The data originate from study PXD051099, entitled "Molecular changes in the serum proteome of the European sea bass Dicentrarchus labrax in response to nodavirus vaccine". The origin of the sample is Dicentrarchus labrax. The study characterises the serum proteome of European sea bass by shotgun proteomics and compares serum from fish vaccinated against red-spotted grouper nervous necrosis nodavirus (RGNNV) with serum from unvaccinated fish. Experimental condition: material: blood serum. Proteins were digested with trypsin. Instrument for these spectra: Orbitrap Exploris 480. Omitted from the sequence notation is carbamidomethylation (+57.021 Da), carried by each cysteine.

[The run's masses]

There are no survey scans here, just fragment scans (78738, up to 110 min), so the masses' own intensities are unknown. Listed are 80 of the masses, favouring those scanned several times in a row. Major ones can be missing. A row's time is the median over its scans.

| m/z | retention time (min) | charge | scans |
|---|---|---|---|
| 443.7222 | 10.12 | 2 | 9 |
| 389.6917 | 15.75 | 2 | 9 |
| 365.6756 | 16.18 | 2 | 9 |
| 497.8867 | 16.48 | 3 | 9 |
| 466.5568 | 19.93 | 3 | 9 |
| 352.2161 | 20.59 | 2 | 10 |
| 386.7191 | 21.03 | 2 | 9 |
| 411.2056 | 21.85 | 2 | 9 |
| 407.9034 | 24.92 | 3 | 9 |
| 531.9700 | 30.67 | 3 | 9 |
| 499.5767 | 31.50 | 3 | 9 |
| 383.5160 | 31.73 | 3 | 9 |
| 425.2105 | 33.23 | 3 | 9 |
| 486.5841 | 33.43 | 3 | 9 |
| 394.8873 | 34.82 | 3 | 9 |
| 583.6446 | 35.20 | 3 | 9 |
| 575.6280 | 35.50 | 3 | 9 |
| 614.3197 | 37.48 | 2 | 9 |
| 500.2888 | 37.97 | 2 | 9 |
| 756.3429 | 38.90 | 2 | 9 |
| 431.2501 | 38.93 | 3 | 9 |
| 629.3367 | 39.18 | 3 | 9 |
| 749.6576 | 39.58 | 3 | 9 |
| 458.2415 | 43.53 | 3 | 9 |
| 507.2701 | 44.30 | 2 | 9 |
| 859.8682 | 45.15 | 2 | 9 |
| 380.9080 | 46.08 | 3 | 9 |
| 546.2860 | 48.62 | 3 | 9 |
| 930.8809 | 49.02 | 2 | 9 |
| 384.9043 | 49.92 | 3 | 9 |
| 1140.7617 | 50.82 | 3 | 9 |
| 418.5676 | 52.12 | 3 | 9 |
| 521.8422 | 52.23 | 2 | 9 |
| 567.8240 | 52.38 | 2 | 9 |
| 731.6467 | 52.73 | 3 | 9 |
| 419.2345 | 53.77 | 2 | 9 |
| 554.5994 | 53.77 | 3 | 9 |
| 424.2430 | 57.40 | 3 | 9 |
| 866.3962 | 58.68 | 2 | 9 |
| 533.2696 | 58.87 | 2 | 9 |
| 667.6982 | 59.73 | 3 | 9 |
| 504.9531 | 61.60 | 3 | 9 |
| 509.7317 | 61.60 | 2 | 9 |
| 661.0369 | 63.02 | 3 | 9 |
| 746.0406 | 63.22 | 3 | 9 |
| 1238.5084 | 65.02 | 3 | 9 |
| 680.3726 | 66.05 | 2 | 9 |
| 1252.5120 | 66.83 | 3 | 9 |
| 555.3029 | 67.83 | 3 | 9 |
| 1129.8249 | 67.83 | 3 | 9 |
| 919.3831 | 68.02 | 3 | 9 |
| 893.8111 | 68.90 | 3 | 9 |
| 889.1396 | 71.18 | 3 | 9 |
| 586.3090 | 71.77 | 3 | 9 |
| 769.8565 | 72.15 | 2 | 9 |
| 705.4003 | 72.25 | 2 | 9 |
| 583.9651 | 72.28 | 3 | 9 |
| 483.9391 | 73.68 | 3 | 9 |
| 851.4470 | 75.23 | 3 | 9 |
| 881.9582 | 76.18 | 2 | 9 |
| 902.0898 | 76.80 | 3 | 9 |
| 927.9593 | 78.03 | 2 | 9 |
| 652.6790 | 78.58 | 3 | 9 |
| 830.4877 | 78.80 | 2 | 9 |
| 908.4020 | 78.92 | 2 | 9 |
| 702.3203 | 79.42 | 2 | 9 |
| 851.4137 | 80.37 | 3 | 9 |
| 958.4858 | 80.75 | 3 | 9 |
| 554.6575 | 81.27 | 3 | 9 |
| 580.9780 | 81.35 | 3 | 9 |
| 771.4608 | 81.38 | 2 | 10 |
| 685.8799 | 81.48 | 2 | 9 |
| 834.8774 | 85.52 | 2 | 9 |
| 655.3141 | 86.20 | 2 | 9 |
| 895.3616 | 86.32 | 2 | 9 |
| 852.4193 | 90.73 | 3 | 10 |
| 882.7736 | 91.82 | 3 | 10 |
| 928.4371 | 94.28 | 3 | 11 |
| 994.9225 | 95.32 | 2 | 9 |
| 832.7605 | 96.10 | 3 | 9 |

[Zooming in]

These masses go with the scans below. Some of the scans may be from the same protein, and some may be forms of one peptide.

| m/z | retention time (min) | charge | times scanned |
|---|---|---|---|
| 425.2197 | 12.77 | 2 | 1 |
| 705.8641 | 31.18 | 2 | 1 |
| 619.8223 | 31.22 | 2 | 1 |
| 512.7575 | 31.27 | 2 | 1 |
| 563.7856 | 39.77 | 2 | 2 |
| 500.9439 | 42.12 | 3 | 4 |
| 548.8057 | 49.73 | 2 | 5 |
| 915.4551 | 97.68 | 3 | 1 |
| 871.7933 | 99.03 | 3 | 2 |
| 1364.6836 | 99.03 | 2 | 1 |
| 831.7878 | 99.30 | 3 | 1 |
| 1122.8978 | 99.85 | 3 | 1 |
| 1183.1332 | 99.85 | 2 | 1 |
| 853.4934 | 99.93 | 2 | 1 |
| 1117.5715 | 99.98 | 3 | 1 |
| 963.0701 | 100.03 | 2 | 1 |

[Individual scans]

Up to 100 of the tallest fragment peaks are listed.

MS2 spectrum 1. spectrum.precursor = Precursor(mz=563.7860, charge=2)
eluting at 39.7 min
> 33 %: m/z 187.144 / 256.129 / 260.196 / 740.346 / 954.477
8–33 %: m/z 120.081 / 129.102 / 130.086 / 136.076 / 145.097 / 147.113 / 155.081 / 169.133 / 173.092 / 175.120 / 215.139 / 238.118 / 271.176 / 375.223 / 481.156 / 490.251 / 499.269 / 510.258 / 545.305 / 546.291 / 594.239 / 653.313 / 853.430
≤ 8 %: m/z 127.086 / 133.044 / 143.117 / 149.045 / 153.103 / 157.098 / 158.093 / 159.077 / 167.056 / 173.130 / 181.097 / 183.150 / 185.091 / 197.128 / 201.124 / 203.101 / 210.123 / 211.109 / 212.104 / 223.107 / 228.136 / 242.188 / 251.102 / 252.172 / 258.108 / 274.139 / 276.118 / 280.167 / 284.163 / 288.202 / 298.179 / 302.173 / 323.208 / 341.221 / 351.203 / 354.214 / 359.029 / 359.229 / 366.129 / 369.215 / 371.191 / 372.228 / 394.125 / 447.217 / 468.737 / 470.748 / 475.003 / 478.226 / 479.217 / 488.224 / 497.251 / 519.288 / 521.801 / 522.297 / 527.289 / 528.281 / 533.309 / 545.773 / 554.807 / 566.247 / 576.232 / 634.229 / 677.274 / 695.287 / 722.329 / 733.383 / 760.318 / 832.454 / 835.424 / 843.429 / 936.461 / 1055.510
Interpreted peaks: y1 +K at 147.113, y2 +I at 260.196, y3 +D at 375.223, y4 +D at 490.251, y5 +Y at 653.313, y6 +S at 740.346, y7 +I at 853.430, y8 +T at 954.477, b2 +AT at 173.092, b3 +T at 274.139, y1-H2O at 129.102, y1-NH3 at 130.086, y2-H2O at 242.188, y6-H2O at 722.329, y7-H2O at 835.424, y8-H2O at 936.461, y8-H2O++ at 468.737, b2-H2O at 155.081, b3-H2O at 256.129, b4-H2O at 369.215, a2 at 145.097, IS-CO internal at 173.130, TT-H2O internal at 185.091, TI-CO internal at 187.144, TI-H2O internal at 197.128, IS internal at 201.124, TT internal at 203.101, TI internal at 215.139, SY-CO internal at 223.107, SY internal at 251.102, TIS internal at 302.173, SYD internal at 366.129, YDD internal at 394.125, SYDD internal at 481.156, immonium Y at 136.076
Candidate peptides:
* ATTISYDDIK	very high, 99%
From: Vitellogenin domain-containing protein (apobb.1, A0A8C4GX89)

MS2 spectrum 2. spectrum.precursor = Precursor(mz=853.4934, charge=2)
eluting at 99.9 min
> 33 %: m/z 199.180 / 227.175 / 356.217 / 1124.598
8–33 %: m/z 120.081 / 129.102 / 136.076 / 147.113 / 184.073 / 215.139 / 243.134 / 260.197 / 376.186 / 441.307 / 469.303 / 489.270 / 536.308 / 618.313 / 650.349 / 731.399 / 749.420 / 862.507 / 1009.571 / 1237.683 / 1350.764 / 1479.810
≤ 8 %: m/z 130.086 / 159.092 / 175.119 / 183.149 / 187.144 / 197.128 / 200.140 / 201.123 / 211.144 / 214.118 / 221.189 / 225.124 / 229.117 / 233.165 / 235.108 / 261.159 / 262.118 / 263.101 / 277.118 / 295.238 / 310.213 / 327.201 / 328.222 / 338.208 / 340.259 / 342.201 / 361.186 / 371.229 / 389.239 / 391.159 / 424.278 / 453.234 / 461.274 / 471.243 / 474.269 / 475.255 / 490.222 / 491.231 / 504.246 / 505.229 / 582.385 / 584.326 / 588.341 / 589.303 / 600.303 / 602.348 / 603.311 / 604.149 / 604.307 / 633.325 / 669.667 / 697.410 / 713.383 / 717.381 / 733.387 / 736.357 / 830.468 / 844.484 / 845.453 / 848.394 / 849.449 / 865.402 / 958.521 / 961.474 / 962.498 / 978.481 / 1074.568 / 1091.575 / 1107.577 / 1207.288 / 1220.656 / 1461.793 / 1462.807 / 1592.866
Interpreted peaks: y1 +K at 147.113, y2 +I at 260.197, y3 +E at 389.239, y4 +F at 536.308, y5 +N at 650.349, y6 +V at 749.420, y7 +I at 862.507, y8 +F at 1009.571, y9 +D at 1124.598, y10 +I at 1237.683, y11 +L at 1350.764, y12 +E at 1479.810, b2 +II at 227.175, b3 +E at 356.217, b4 +L at 469.303, b5 +I at 582.385, b6 +D at 697.410, b7 +F at 844.484, y1-H2O at 129.102, y1-NH3 at 130.086, y3-H2O at 371.229, y5-NH3 at 633.325, y9-NH3 at 1107.577, y10-NH3 at 1220.656, y12-H2O at 1461.793, b3-H2O at 338.208, a2 at 199.180, a3 at 328.222, a4 at 441.307, ID-CO internal at 201.123, VN internal at 214.118, IE-CO internal at 215.139, IE-H2O internal at 225.124, ID internal at 229.117, FI-CO internal at 233.165, DF-CO internal at 235.108, IE internal at 243.134, FI internal at 261.159, NF internal at 262.118, DF internal at 263.101, FE internal at 277.118, IVN internal at 327.201, LID internal at 342.201, VNF internal at 361.186, IDF internal at 376.186, NFE internal at 391.159, ELID internal at 471.243, FIVN internal at 474.269, DFIV internal at 475.255, LIDF internal at 489.270, NFEI internal at 504.246, immonium F at 120.081, y12-H2O iso1 at 1462.807
Candidate peptides:
* IIELIDFIVNFEIK	very high, 99%
From: Vitellogenin domain-containing protein (apobb.1, A0A8C4GX89)

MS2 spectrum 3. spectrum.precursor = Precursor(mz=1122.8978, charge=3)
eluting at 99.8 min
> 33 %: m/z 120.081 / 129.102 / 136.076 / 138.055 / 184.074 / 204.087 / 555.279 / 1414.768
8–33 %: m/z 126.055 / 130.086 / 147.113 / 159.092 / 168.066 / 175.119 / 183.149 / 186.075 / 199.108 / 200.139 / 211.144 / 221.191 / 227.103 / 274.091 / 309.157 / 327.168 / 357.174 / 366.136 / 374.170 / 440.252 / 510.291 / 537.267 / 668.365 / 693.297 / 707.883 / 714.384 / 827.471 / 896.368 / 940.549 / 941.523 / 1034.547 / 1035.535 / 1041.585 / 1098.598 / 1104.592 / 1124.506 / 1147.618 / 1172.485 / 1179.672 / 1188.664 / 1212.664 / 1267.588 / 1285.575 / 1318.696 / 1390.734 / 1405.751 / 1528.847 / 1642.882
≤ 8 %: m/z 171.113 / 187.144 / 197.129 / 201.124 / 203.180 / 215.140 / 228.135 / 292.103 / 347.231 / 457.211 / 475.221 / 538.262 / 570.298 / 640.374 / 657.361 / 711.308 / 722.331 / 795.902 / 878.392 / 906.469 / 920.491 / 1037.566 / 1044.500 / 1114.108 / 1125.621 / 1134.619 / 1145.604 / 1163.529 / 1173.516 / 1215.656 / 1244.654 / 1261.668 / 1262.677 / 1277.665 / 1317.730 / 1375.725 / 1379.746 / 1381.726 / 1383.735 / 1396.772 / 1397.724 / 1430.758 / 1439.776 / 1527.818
Interpreted peaks: y1 +K at 147.113, y3 +TV at 347.231, y4 +Y at 510.291, y5 +F at 657.361, y6 +G at 714.384, y7 +L at 827.471, y8 +I at 940.549, y9 +T at 1041.585, y10 +F at 1188.664, y11 +E at 1317.730, y12 +P at 1414.768, y12++ at 707.883, y13 +I at 1527.818, y14 +D at 1642.882, b6 at 711.308, b8 +GQ at 896.368, b10 +FE at 1172.485, b11 +I at 1285.575, y1-H2O at 129.102, y1-NH3 at 130.086, y12-H2O at 1396.772, y12-NH3 at 1397.724, b6-H2O at 693.297, b11-H2O at 1267.588, PTQ-H2O internal at 309.157, PTQ internal at 327.168, QLD internal at 357.174, PEF internal at 374.170, IPTQ internal at 440.252, PEFT internal at 475.221, PTQLD internal at 555.279, PTQLDI internal at 668.365, immonium F at 120.081, immonium Y at 136.076
Candidate peptides:
* FSM(ox)DTLGQFEIPTQLDIPEFTILGFYTVK	very high, 99%
From: Vitellogenin domain-containing protein (apobb.1, A0A8C4GX89)

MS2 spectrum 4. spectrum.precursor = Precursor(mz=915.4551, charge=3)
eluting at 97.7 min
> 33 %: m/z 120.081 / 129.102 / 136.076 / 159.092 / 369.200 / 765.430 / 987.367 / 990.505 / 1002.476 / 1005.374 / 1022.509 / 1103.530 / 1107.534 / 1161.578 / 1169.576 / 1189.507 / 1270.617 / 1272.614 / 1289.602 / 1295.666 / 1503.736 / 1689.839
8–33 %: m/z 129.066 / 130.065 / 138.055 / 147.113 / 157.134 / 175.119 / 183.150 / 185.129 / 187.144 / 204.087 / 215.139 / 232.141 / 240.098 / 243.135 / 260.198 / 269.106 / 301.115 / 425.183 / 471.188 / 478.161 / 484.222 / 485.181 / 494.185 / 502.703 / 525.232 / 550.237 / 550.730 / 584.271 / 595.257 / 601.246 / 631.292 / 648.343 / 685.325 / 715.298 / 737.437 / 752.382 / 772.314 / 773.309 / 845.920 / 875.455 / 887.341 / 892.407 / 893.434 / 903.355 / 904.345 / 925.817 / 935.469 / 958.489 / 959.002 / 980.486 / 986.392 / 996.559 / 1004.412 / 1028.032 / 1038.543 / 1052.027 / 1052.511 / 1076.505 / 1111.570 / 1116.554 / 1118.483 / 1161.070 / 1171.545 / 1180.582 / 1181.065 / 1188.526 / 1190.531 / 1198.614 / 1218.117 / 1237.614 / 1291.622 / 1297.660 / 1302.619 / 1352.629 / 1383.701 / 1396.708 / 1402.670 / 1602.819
Interpreted peaks: y1 +K at 147.113, y2 +L at 260.198, y3++ +I at 187.144, y9 at 935.469, y10 +S at 1022.509, y11 +F at 1169.576, y12 +T at 1270.617, y13 +L at 1383.701, y23++ at 1198.614, b4 at 478.161, b8 at 892.407, b10 +PS at 1076.505, y1-H2O at 129.102, b13-CH4SO at 1297.660, immonium F at 120.081
Candidate peptides:
* SNM(ox)ELSLTPSIATLTFSGDTDSSILK	high, 90%
From: Vitellogenin domain-containing protein (apobb.1, A0A8C4GX89)

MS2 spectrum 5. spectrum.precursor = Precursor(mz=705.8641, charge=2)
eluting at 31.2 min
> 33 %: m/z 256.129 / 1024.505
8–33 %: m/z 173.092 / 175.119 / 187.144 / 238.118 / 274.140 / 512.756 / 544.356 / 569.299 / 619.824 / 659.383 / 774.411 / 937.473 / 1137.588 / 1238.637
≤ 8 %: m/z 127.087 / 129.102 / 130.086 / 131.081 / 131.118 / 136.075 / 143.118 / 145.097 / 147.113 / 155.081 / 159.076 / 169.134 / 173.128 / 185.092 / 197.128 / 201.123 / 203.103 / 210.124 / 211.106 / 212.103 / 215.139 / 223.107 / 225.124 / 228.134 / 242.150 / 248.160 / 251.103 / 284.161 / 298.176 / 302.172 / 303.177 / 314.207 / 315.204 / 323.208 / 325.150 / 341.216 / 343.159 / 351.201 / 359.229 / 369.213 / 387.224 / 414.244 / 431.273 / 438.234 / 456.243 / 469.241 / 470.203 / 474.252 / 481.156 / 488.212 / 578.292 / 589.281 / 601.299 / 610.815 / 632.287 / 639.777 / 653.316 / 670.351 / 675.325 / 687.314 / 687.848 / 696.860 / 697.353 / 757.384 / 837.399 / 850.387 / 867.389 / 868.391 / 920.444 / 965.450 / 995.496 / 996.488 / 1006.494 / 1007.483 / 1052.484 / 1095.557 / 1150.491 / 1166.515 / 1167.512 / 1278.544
Against scan 1, the neutral mass is about 284.16 Da heavier. Shared peaks include scan 1's b2 and b3. Shifted by that mass: that scan's y1 to 431.273 (y3 here), y2 to 544.356 (y4 here), y3 to 659.383 (y5 here), y4 to 774.411 (y6 here), y5 to 937.473 (y7 here).
Interpreted peaks: y1 +R at 175.119, y2 +Q at 303.177, y3 +K at 431.273, y4 +I at 544.356, y5 +D at 659.383, y6 +D at 774.411, y7 +Y at 937.473, y7++ at 469.241, y8 +S at 1024.505, y8++ at 512.756, y9 +I at 1137.588, y9++ at 569.299, y10 +T at 1238.637, y10++ at 619.824, y11++ +T at 670.351, b2 +AT at 173.092, b3 +T at 274.140, b4 +I at 387.224, b5 +S at 474.252, y3-NH3 at 414.244, y6-NH3 at 757.384, y7-NH3 at 920.444, y8-H2O at 1006.494, y8-NH3 at 1007.483, y10-H2O++ at 610.815, b2-H2O at 155.081, b3-H2O at 256.129, b4-H2O at 369.213, b5-H2O at 456.243, a2 at 145.097, a4 at 359.229, parent-H2O++ at 696.860, parent-NH3++ at 697.353, IS-CO internal at 173.128, TT-H2O internal at 185.092, TI-CO internal at 187.144, TI-H2O internal at 197.128, IS internal at 201.123, TT internal at 203.103, TI internal at 215.139, SY-CO internal at 223.107, SY internal at 251.103, TIS-H2O internal at 284.161, TIS internal at 302.172, SYDD internal at 481.156, immonium Y at 136.075
Candidate peptides:
* ATTISYDDIKQR	very high, 99%
From: Vitellogenin domain-containing protein (apobb.1, A0A8C4GX89)

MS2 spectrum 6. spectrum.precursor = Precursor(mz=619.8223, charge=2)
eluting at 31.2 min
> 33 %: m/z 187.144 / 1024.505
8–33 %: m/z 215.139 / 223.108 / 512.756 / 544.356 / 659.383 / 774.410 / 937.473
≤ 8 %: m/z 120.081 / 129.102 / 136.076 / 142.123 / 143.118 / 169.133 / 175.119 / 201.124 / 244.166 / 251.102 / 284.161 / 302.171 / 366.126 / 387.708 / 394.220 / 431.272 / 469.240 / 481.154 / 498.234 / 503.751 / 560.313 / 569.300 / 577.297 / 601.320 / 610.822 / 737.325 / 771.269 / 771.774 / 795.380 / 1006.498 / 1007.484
Compared with scan 5, the neutral mass is about 172.08 Da lighter. Recurring here: scan 5's y4, y5, y6, y7, y7++, y8, y8++ and y9++. Shifted by that mass: that scan's b4 to 215.139 (b2 here), b5 to 302.171 (b3 here).
Interpreted peaks: y1 +R at 175.119, y3 +KQ at 431.272, y4 +I at 544.356, y5 +D at 659.383, y6 +D at 774.410, y6++ at 387.708, y7 +Y at 937.473, y7++ at 469.240, y8 +S at 1024.505, y8++ at 512.756, y9++ +I at 569.300, b2 +TI at 215.139, b3 +S at 302.171, y8-H2O at 1006.498, y8-NH3 at 1007.484, y8-H2O++ at 503.751, b3-H2O at 284.161, a2 at 187.144, parent-H2O++ at 610.822, IS internal at 201.124, SY-CO internal at 223.108, SY internal at 251.102, SYD internal at 366.126, SYDD internal at 481.154, immonium Y at 136.076
Candidate peptides:
* TISYDDIKQR	very high, 99%
From: Vitellogenin domain-containing protein (apobb.1, A0A8C4GX89)

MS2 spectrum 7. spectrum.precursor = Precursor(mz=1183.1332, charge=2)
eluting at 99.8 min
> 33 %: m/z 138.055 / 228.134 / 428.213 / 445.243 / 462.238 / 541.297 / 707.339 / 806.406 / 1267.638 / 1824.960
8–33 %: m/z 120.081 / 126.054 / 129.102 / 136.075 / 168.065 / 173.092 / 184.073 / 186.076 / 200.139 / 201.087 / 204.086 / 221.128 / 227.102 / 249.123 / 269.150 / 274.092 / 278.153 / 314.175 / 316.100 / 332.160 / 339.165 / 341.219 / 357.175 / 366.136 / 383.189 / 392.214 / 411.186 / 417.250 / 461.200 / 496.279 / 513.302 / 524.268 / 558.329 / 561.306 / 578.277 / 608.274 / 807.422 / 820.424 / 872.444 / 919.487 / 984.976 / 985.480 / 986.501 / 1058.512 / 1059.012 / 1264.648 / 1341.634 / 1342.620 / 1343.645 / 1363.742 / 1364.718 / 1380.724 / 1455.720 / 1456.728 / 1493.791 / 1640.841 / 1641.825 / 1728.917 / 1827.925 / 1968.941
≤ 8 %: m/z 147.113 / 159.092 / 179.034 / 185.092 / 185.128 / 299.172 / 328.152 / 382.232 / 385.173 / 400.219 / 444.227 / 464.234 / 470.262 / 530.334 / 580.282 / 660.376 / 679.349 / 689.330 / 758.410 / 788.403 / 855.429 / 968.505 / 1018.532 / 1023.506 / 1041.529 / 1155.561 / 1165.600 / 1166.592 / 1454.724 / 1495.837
Interpreted peaks: y1 +K at 147.113, y2 +M at 278.153, y4 +PS at 462.238, y5 +V at 561.306, y6 +V at 660.376, y9 +TDF at 1023.506, y11 +PF at 1267.638, y12 +I at 1380.724, y13 +I at 1493.791, y16 +PSF at 1824.960, b2 +AE at 201.087, b4 +LN at 428.213, b5 +L at 541.297, b8 +PSF at 872.444, y1-H2O at 129.102, y4-H2O at 444.227, b4-NH3 at 411.186, b5-NH3 at 524.268, b8-NH3 at 855.429, b9-NH3 at 968.505, a2 at 173.092, a4 at 400.219, a5 at 513.302, PSF internal at 332.160, ELN-H2O internal at 339.165, LNL internal at 341.219, ELN internal at 357.175, LPSF internal at 445.243, PFTD internal at 461.200, ELNL internal at 470.262, PSFII internal at 558.329, PFTDF internal at 608.274, PFTDFV internal at 707.339, immonium F at 120.081
Candidate peptides:
* AELNLPSFIIPFTDFVVPSMK	very high, 99%
From: Vitellogenin domain-containing protein (apobb.1, A0A8C4GX89)

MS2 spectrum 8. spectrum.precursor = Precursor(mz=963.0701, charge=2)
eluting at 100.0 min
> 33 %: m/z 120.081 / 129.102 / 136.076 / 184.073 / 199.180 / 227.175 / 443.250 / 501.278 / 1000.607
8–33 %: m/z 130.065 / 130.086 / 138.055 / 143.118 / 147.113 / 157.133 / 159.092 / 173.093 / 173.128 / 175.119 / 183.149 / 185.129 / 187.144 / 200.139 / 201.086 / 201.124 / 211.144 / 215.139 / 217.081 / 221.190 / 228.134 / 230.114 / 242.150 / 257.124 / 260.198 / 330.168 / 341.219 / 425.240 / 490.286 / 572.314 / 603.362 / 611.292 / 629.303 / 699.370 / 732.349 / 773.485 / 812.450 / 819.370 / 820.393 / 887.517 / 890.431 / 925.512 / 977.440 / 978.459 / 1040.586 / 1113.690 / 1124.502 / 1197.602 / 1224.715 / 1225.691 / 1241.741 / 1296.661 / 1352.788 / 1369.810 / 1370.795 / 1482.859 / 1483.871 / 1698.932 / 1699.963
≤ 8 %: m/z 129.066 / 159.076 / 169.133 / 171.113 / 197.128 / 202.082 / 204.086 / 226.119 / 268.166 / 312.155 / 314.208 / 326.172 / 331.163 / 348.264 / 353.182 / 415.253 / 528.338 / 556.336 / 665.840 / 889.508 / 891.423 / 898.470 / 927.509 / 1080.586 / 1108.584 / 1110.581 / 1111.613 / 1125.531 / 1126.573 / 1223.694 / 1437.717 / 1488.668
Interpreted peaks: y1 +K at 147.113, y2 +L at 260.198, y4 +TE at 490.286, y5 +I at 603.362, y7 +GL at 773.485, y8 +N at 887.517, y9 +I at 1000.607, y10 +I at 1113.690, y11 +Q at 1241.741, y12 +Q at 1369.810, b2 +II at 227.175, b3 +S at 314.208, b4 +E at 443.250, b5 +I at 556.336, b7 +QQ at 812.450, y1-H2O at 129.102, y1-NH3 at 130.086, y11-NH3 at 1224.715, y12-NH3 at 1352.788, b4-H2O at 425.240, a2 at 199.180, a4 at 415.253, a5 at 528.338, ISE-H2O internal at 312.155, ISE internal at 330.168, IIN internal at 341.219
Candidate peptides:
* IISEIQQIINGLITELK	very high, 99%
From: Vitellogenin domain-containing protein (apobb.1, A0A8C4GX89)

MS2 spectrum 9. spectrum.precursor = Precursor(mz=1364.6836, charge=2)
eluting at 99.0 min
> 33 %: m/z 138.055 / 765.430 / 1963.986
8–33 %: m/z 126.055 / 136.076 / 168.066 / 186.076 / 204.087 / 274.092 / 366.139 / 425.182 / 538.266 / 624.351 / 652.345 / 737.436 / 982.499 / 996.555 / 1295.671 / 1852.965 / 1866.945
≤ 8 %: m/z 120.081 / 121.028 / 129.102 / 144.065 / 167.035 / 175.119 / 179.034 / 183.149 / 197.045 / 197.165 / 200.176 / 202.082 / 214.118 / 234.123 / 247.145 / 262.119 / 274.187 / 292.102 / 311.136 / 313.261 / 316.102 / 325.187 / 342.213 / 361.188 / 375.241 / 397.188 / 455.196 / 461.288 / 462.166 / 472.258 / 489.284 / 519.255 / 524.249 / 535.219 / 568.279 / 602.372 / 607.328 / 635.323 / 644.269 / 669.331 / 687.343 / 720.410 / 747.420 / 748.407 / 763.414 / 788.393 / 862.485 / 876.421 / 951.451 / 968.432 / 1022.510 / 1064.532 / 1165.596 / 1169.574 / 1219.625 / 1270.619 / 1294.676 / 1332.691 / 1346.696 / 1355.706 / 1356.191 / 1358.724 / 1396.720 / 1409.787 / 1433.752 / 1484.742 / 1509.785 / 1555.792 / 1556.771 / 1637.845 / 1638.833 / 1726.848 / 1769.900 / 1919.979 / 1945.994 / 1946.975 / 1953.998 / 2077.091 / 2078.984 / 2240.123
Against scan 4, this peptide measures about 15.99 Da lighter. The peaks in common include scan 4's y10, y11 and y12. Moved by the same mass: that scan's b4 to 462.166, b8 to 876.421.
Interpreted peaks: y7 at 763.414, y10 +SGD at 1022.510, y11 +F at 1169.574, y12 +T at 1270.619, y14 +TL at 1484.742, y15 +A at 1555.792, y18 +PSI at 1852.965, y19 +T at 1953.998, b2 +SN at 202.082, b4 +ME at 462.166, b8 at 876.421, y1-H2O at 129.102, b3-NH3 at 316.102, b6-H2O at 644.269, parent-NH3++ at 1356.191, immonium F at 120.081
Candidate peptides:
* SNMELSLTPSIATLTFSGDTDSSILK	high, 90%
From: Vitellogenin domain-containing protein (apobb.1, A0A8C4GX89)

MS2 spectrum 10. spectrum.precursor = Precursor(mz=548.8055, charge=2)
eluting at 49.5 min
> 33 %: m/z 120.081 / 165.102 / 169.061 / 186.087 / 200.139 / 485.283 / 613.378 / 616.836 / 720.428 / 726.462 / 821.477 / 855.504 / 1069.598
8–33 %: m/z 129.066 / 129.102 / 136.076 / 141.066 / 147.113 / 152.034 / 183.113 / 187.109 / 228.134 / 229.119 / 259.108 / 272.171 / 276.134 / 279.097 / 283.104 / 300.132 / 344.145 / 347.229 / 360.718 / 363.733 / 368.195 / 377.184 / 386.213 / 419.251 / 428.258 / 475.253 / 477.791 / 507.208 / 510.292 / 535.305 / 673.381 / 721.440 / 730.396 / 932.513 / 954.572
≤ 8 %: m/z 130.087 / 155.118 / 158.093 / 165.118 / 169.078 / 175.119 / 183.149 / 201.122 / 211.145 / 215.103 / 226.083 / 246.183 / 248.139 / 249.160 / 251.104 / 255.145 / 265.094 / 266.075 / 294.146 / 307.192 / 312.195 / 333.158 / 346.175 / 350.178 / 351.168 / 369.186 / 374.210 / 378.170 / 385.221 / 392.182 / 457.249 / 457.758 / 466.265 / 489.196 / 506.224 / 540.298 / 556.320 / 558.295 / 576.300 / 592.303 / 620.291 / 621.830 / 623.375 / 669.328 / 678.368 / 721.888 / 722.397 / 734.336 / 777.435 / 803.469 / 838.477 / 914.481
Interpreted peaks: y1 +K at 147.113, y2 +V at 246.183, y3 +T at 347.229, y4 +Y at 510.292, y5 +I at 623.375, y5++ at 312.195, y6 +P at 720.428, y6++ at 360.718, y7 +T at 821.477, b2 +FQ at 276.134, b3 +T at 377.184, y1-H2O at 129.102, y1-NH3 at 130.087, y7-H2O at 803.469, y8-NH3 at 932.513, y8-H2O++ at 466.265, b2-NH3 at 259.108, a2 at 248.139, parent-NH3++ at 540.298, PIY internal at 374.210, TPIY internal at 475.253, immonium F at 120.081, immonium Y at 136.076
Candidate peptides:
* FQTPIYTVK	very high, 99%
From: Vitellogenin domain-containing protein (apobb.1, A0A8C4GX89)
Further peaks fit a co-eluting peptide: GQNIYDVELKVNPR/3 at m/z 548.96, with y1 at 175.119, b2 at 186.087, y2 at 272.171, b3 at 300.132, y3 at 386.213, y4 at 485.283, y5 at 613.378, y6 at 726.462, y7 at 855.504, y8 at 954.572, y9 at 1069.598

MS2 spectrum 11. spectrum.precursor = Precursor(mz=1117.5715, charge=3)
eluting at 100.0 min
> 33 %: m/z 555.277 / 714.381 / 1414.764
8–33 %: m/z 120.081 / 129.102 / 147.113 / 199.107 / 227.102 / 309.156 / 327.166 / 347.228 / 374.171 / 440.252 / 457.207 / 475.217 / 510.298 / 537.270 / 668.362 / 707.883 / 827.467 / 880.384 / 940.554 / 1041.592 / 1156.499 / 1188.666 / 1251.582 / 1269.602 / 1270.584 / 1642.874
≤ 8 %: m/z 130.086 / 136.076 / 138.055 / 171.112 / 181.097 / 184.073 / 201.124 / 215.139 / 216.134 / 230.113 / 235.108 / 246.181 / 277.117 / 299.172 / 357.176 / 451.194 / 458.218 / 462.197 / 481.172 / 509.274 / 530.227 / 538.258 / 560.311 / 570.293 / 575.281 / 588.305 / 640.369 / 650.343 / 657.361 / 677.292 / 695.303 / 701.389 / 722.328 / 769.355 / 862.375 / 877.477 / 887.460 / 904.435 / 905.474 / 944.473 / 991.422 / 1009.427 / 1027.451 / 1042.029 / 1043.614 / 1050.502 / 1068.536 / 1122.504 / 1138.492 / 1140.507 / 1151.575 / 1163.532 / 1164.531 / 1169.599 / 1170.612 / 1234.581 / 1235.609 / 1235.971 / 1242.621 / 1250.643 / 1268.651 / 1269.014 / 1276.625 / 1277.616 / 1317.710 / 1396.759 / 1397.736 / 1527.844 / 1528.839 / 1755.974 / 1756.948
Compared with scan 3, the neutral mass is about 15.98 Da lighter. Shared peaks include that scan's y8, y9, y10, y11, y12, y12++, y13 and y14. Shifted by that mass: that scan's b8 to 880.384, b10 to 1156.499.
Interpreted peaks: y1 +K at 147.113, y2 +V at 246.181, y3 +T at 347.228, y4 +Y at 510.298, y5 +F at 657.361, y6 +G at 714.381, y7 +L at 827.467, y8 +I at 940.554, y9 +T at 1041.592, y10 +F at 1188.666, y11 +E at 1317.710, y12 +P at 1414.764, y12++ at 707.883, y13 +I at 1527.844, y14 +D at 1642.874, y15 +L at 1755.974, b2 +FS at 235.108, b4 +MD at 481.172, b6 +TL at 695.303, b8 +GQ at 880.384, b9 +F at 1027.451, b10 +E at 1156.499, y1-H2O at 129.102, y1-NH3 at 130.086, y12-H2O at 1396.759, y12-NH3 at 1397.736, b6-H2O at 677.292, b8-H2O at 862.375, b10-H2O at 1138.492, b11-H2O at 1251.582, LG internal at 171.112, PT-H2O internal at 181.097, PT internal at 199.107, TV internal at 201.124, TL internal at 215.139, PE internal at 227.102, TQ internal at 230.113, FE internal at 277.117, LGQ internal at 299.172, PTQ-H2O internal at 309.156, PTQ internal at 327.166, QLD internal at 357.176, PEF internal at 374.171, IPTQ internal at 440.252, GQFE internal at 462.197, PEFT internal at 475.217, PTQLD internal at 555.277, PEFTI internal at 588.305, PTQLDI internal at 668.362, PEFTIL internal at 701.389, immonium F at 120.081, immonium Y at 136.076, y13 iso1 at 1528.839
Candidate peptides:
* FSMDTLGQFEIPTQLDIPEFTILGFYTVK	very high, 99%
From: Vitellogenin domain-containing protein (apobb.1, A0A8C4GX89)

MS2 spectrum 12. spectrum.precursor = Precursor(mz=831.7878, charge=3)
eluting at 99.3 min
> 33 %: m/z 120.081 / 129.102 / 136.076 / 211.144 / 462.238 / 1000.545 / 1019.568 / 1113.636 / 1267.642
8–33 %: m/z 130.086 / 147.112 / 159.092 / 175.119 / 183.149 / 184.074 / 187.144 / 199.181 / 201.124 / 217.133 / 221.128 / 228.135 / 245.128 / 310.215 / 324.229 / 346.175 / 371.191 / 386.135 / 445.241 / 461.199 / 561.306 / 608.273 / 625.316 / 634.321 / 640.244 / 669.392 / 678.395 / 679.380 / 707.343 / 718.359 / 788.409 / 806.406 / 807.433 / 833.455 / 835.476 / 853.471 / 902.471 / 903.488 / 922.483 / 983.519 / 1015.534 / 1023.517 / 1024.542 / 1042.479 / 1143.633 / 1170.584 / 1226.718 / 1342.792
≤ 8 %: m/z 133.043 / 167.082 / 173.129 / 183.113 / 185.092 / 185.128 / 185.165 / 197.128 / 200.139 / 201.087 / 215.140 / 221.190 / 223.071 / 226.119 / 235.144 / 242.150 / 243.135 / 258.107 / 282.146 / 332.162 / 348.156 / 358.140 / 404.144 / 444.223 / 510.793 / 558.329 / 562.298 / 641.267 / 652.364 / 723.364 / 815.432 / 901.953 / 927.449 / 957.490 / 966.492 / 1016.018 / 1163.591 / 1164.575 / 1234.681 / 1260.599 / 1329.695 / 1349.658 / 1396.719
Relative to scan 7, this peptide measures about 128.09 Da heavier. Shared peaks include scan 7's y1, y4, y5, y9 and y11. Moved by the same mass: that scan's b5 to 669.392 (b6 here), b8 to 1000.545 (b9 here).
Interpreted peaks: y1 +K at 147.112, y4 +PSM at 462.238, y5 +V at 561.306, y9 at 1023.517, y10 +F at 1170.584, y11 +P at 1267.642, y11++ at 634.321, b2 +KA at 200.139, b6 at 669.392, b8 +PS at 853.471, b9 +F at 1000.545, b10 +I at 1113.636, b11 +I at 1226.718, y1-H2O at 129.102, y1-NH3 at 130.086, y3-NH3 at 348.156, y4-H2O at 444.223, y11-H2O++ at 625.316, b2-NH3 at 183.113, b6-NH3 at 652.364, b9-NH3 at 983.519, IIP internal at 324.229, PSF internal at 332.162, PFT internal at 346.175, LPSF internal at 445.241, PFTD internal at 461.199, PSFII internal at 558.329, PFTDF internal at 608.273, PFTDFV internal at 707.343, immonium F at 120.081
Candidate peptides:
* KAELNLPSFIIPFTDFVVPSMK	very high, 99%
From: Vitellogenin domain-containing protein (apobb.1, A0A8C4GX89)

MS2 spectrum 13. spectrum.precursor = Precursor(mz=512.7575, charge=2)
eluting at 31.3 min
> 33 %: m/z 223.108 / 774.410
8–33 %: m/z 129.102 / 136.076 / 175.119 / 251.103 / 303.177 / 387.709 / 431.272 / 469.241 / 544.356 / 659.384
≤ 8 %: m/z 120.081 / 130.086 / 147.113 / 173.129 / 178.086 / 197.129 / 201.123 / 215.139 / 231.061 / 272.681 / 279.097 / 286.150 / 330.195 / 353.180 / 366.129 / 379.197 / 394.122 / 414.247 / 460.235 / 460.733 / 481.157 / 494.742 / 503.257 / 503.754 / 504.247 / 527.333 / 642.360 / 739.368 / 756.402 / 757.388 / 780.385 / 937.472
Compared with scan 6, the neutral mass is about 214.13 Da lighter. The peaks in common include that scan's y1, y3, y4, y5, y6, y6++, y7 and y7++.
Interpreted peaks: y1 +R at 175.119, y2 +Q at 303.177, y3 +K at 431.272, y4 +I at 544.356, y4++ at 272.681, y5 +D at 659.384, y5++ at 330.195, y6 +D at 774.410, y6++ at 387.709, y7 +Y at 937.472, y7++ at 469.241, b2 +SY at 251.103, b3 +D at 366.129, b4 +D at 481.157, y2-NH3 at 286.150, y3-NH3 at 414.247, y4-NH3 at 527.333, y5-NH3 at 642.360, y6-H2O at 756.402, y6-NH3 at 757.388, y6-NH3++ at 379.197, y7-H2O++ at 460.235, a2 at 223.108, parent-H2O++ at 503.754, parent-NH3++ at 504.247, DD internal at 231.061, YD internal at 279.097, YDD internal at 394.122, immonium Y at 136.076
Candidate peptides:
* SYDDIKQR	very high, 99%
From: Vitellogenin domain-containing protein (apobb.1, A0A8C4GX89)

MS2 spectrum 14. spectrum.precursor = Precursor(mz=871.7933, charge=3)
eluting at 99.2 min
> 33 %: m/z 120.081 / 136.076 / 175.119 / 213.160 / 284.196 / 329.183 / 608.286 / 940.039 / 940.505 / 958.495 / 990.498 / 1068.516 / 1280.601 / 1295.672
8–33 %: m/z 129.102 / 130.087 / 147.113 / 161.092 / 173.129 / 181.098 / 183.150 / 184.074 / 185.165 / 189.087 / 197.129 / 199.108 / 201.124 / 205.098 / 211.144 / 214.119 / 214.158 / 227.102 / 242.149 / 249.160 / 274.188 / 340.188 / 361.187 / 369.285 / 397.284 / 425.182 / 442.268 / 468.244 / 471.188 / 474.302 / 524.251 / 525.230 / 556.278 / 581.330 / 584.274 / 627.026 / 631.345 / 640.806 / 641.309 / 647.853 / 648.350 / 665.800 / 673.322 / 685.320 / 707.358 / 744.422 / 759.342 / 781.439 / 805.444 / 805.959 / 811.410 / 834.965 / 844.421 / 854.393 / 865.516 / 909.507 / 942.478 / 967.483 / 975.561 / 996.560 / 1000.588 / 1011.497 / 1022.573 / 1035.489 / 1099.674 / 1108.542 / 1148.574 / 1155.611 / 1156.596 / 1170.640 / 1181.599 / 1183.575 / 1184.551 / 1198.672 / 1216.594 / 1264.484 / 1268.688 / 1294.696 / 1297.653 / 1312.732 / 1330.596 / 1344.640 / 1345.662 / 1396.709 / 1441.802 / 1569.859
Interpreted peaks: y1 +K at 147.113, y5 at 608.286, y6 +V at 707.358, y7 +M(ox) at 854.393, y8 +I at 967.483, y11 +PSE at 1280.601, y11++ at 640.806, b2 +SL at 201.124, b3 +Q at 329.183, b4 +L at 442.268, b7 +PEI at 781.439, b8 +Q at 909.507, y1-H2O at 129.102, y1-NH3 at 130.087, y15-NH3++ at 844.421, a2 at 173.129, immonium F at 120.081, y11++ iso1 at 641.309
Candidate peptides:
* SLQLPEIQLPTIPSEIM(ox)VPCFGK	very high, 99%
From: Vitellogenin domain-containing protein (apobb.1, A0A8C4GX89)

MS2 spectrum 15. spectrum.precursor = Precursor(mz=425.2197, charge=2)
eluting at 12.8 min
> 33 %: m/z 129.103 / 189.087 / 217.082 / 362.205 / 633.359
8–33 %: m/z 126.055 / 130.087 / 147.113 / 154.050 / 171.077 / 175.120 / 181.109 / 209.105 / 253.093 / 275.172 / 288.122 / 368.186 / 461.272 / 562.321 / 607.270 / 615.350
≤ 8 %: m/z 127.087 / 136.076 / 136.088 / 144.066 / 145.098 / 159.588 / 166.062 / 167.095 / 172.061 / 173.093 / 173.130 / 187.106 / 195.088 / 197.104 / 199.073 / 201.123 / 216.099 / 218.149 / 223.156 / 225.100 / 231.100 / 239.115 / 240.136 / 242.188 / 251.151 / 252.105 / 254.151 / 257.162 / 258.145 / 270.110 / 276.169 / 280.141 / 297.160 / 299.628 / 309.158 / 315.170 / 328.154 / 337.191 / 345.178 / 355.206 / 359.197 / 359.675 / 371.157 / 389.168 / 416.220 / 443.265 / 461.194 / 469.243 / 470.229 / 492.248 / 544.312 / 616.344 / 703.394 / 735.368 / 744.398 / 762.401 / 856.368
Interpreted peaks: y1 +K at 147.113, y2 +Q at 275.172, y3 +S at 362.205, y4 +V at 461.272, y5 +T at 562.321, y6 +A at 633.359, y7 +E at 762.401, b2 +SE at 217.082, b3 +A at 288.122, b4 +T at 389.168, y1-H2O at 129.103, y1-NH3 at 130.087, y2-H2O at 257.162, y2-NH3 at 258.145, y3-NH3 at 345.178, y4-H2O at 443.265, y5-H2O at 544.312, y6-H2O at 615.350, y7-H2O at 744.398, b2-H2O at 199.073, b3-H2O at 270.110, b4-H2O at 371.157, b5-H2O at 470.229, a2 at 189.087, parent-H2O++ at 416.220, AT-CO internal at 145.098, AT internal at 173.093, TV-CO internal at 173.130, VS internal at 187.106, TV internal at 201.123, SQ internal at 216.099, ATVS internal at 359.197
Candidate peptides:
* SEATVSQK	very high, 99%
From: Vitellogenin domain-containing protein (apobb.1, A0A8C4GX89)

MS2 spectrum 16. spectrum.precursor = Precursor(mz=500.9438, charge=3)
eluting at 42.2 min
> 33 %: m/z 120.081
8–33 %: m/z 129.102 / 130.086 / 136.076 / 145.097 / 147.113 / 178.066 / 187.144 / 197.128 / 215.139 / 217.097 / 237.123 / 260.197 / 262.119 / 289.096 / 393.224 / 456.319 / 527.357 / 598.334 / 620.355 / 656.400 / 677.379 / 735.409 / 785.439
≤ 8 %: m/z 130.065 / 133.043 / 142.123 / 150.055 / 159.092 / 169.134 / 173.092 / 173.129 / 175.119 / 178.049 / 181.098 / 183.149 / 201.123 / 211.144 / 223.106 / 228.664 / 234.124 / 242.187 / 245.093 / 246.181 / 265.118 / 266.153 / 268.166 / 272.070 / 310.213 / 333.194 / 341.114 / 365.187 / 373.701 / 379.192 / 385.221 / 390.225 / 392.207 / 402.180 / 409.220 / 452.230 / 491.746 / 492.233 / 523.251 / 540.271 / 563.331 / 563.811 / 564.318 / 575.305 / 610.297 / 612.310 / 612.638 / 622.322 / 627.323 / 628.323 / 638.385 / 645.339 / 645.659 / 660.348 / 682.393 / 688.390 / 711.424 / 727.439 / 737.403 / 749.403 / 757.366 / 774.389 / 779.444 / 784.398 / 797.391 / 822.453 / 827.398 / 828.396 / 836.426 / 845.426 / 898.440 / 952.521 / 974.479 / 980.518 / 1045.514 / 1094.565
Interpreted peaks: y1 +K at 147.113, y2 +I at 260.197, y4 +PV at 456.319, y4++ at 228.664, y5 +A at 527.357, y6 +E at 656.400, y7 +A at 727.439, y10++ +RNE at 563.811, y11++ +I at 620.355, y12++ +N at 677.379, b2 +FN at 262.119, b4++ +IR at 266.153, b5 +N at 645.339, b6 +E at 774.389, b7 +A at 845.426, b8 +E at 974.479, b9 +A at 1045.514, b9++ at 523.251, y1-H2O at 129.102, y1-NH3 at 130.086, y2-H2O at 242.187, y6-H2O at 638.385, y9-H2O at 952.521, b2-NH3 at 245.093, b5-NH3 at 628.323, b6-NH3 at 757.366, b6-NH3++ at 379.192, b7-NH3 at 828.396, b11-H2O++ at 612.310, a2 at 234.124, PV-CO internal at 169.134, PV internal at 197.128, APV internal at 268.166, PVI internal at 310.213, immonium F at 120.081
Candidate peptides:
* FNIRNEAEAPVIK	very high, 99%
From: Vitellogenin domain-containing protein (apobb.1, A0A8C4GX89)

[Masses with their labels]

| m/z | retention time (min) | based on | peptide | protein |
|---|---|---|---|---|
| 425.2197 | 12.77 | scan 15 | SEATVSQK | apobb.1 |
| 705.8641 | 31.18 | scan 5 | ATTISYDDIKQR | apobb.1 |
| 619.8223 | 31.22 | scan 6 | TISYDDIKQR | apobb.1 |
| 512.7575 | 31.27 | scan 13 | SYDDIKQR | apobb.1 |
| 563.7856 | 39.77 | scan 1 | ATTISYDDIK | apobb.1 |
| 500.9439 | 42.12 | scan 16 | FNIRNEAEAPVIK | apobb.1 |
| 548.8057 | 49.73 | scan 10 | FQTPIYTVK | apobb.1 |
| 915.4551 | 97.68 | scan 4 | SNM(ox)ELSLTPSIATLTFSGDTDSSILK | apobb.1 |
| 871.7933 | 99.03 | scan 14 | SLQLPEIQLPTIPSEIM(ox)VPCFGK | apobb.1 |
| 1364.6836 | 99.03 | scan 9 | SNMELSLTPSIATLTFSGDTDSSILK | apobb.1 |
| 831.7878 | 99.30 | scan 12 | KAELNLPSFIIPFTDFVVPSMK | apobb.1 |
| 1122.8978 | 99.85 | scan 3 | FSM(ox)DTLGQFEIPTQLDIPEFTILGFYTVK | apobb.1 |
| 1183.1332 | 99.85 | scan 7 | AELNLPSFIIPFTDFVVPSMK | apobb.1 |
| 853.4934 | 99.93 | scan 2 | IIELIDFIVNFEIK | apobb.1 |
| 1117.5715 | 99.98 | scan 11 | FSMDTLGQFEIPTQLDIPEFTILGFYTVK | apobb.1 |
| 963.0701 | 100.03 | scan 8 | IISEIQQIINGLITELK | apobb.1 |

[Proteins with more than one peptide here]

- Scans 1, 2, 3, 4, 5, 6, 7, 8, 9, 10, 11, 12, 13, 14, 15 and 16: 14 peptides of Vitellogenin domain-containing protein (apobb.1, A0A8C4GX89). These scans cover residues 2419-2512, 2560-2582, 2589-2597, 2728-2735, 2766-2791 and 2808-2820 of its 3807 residues.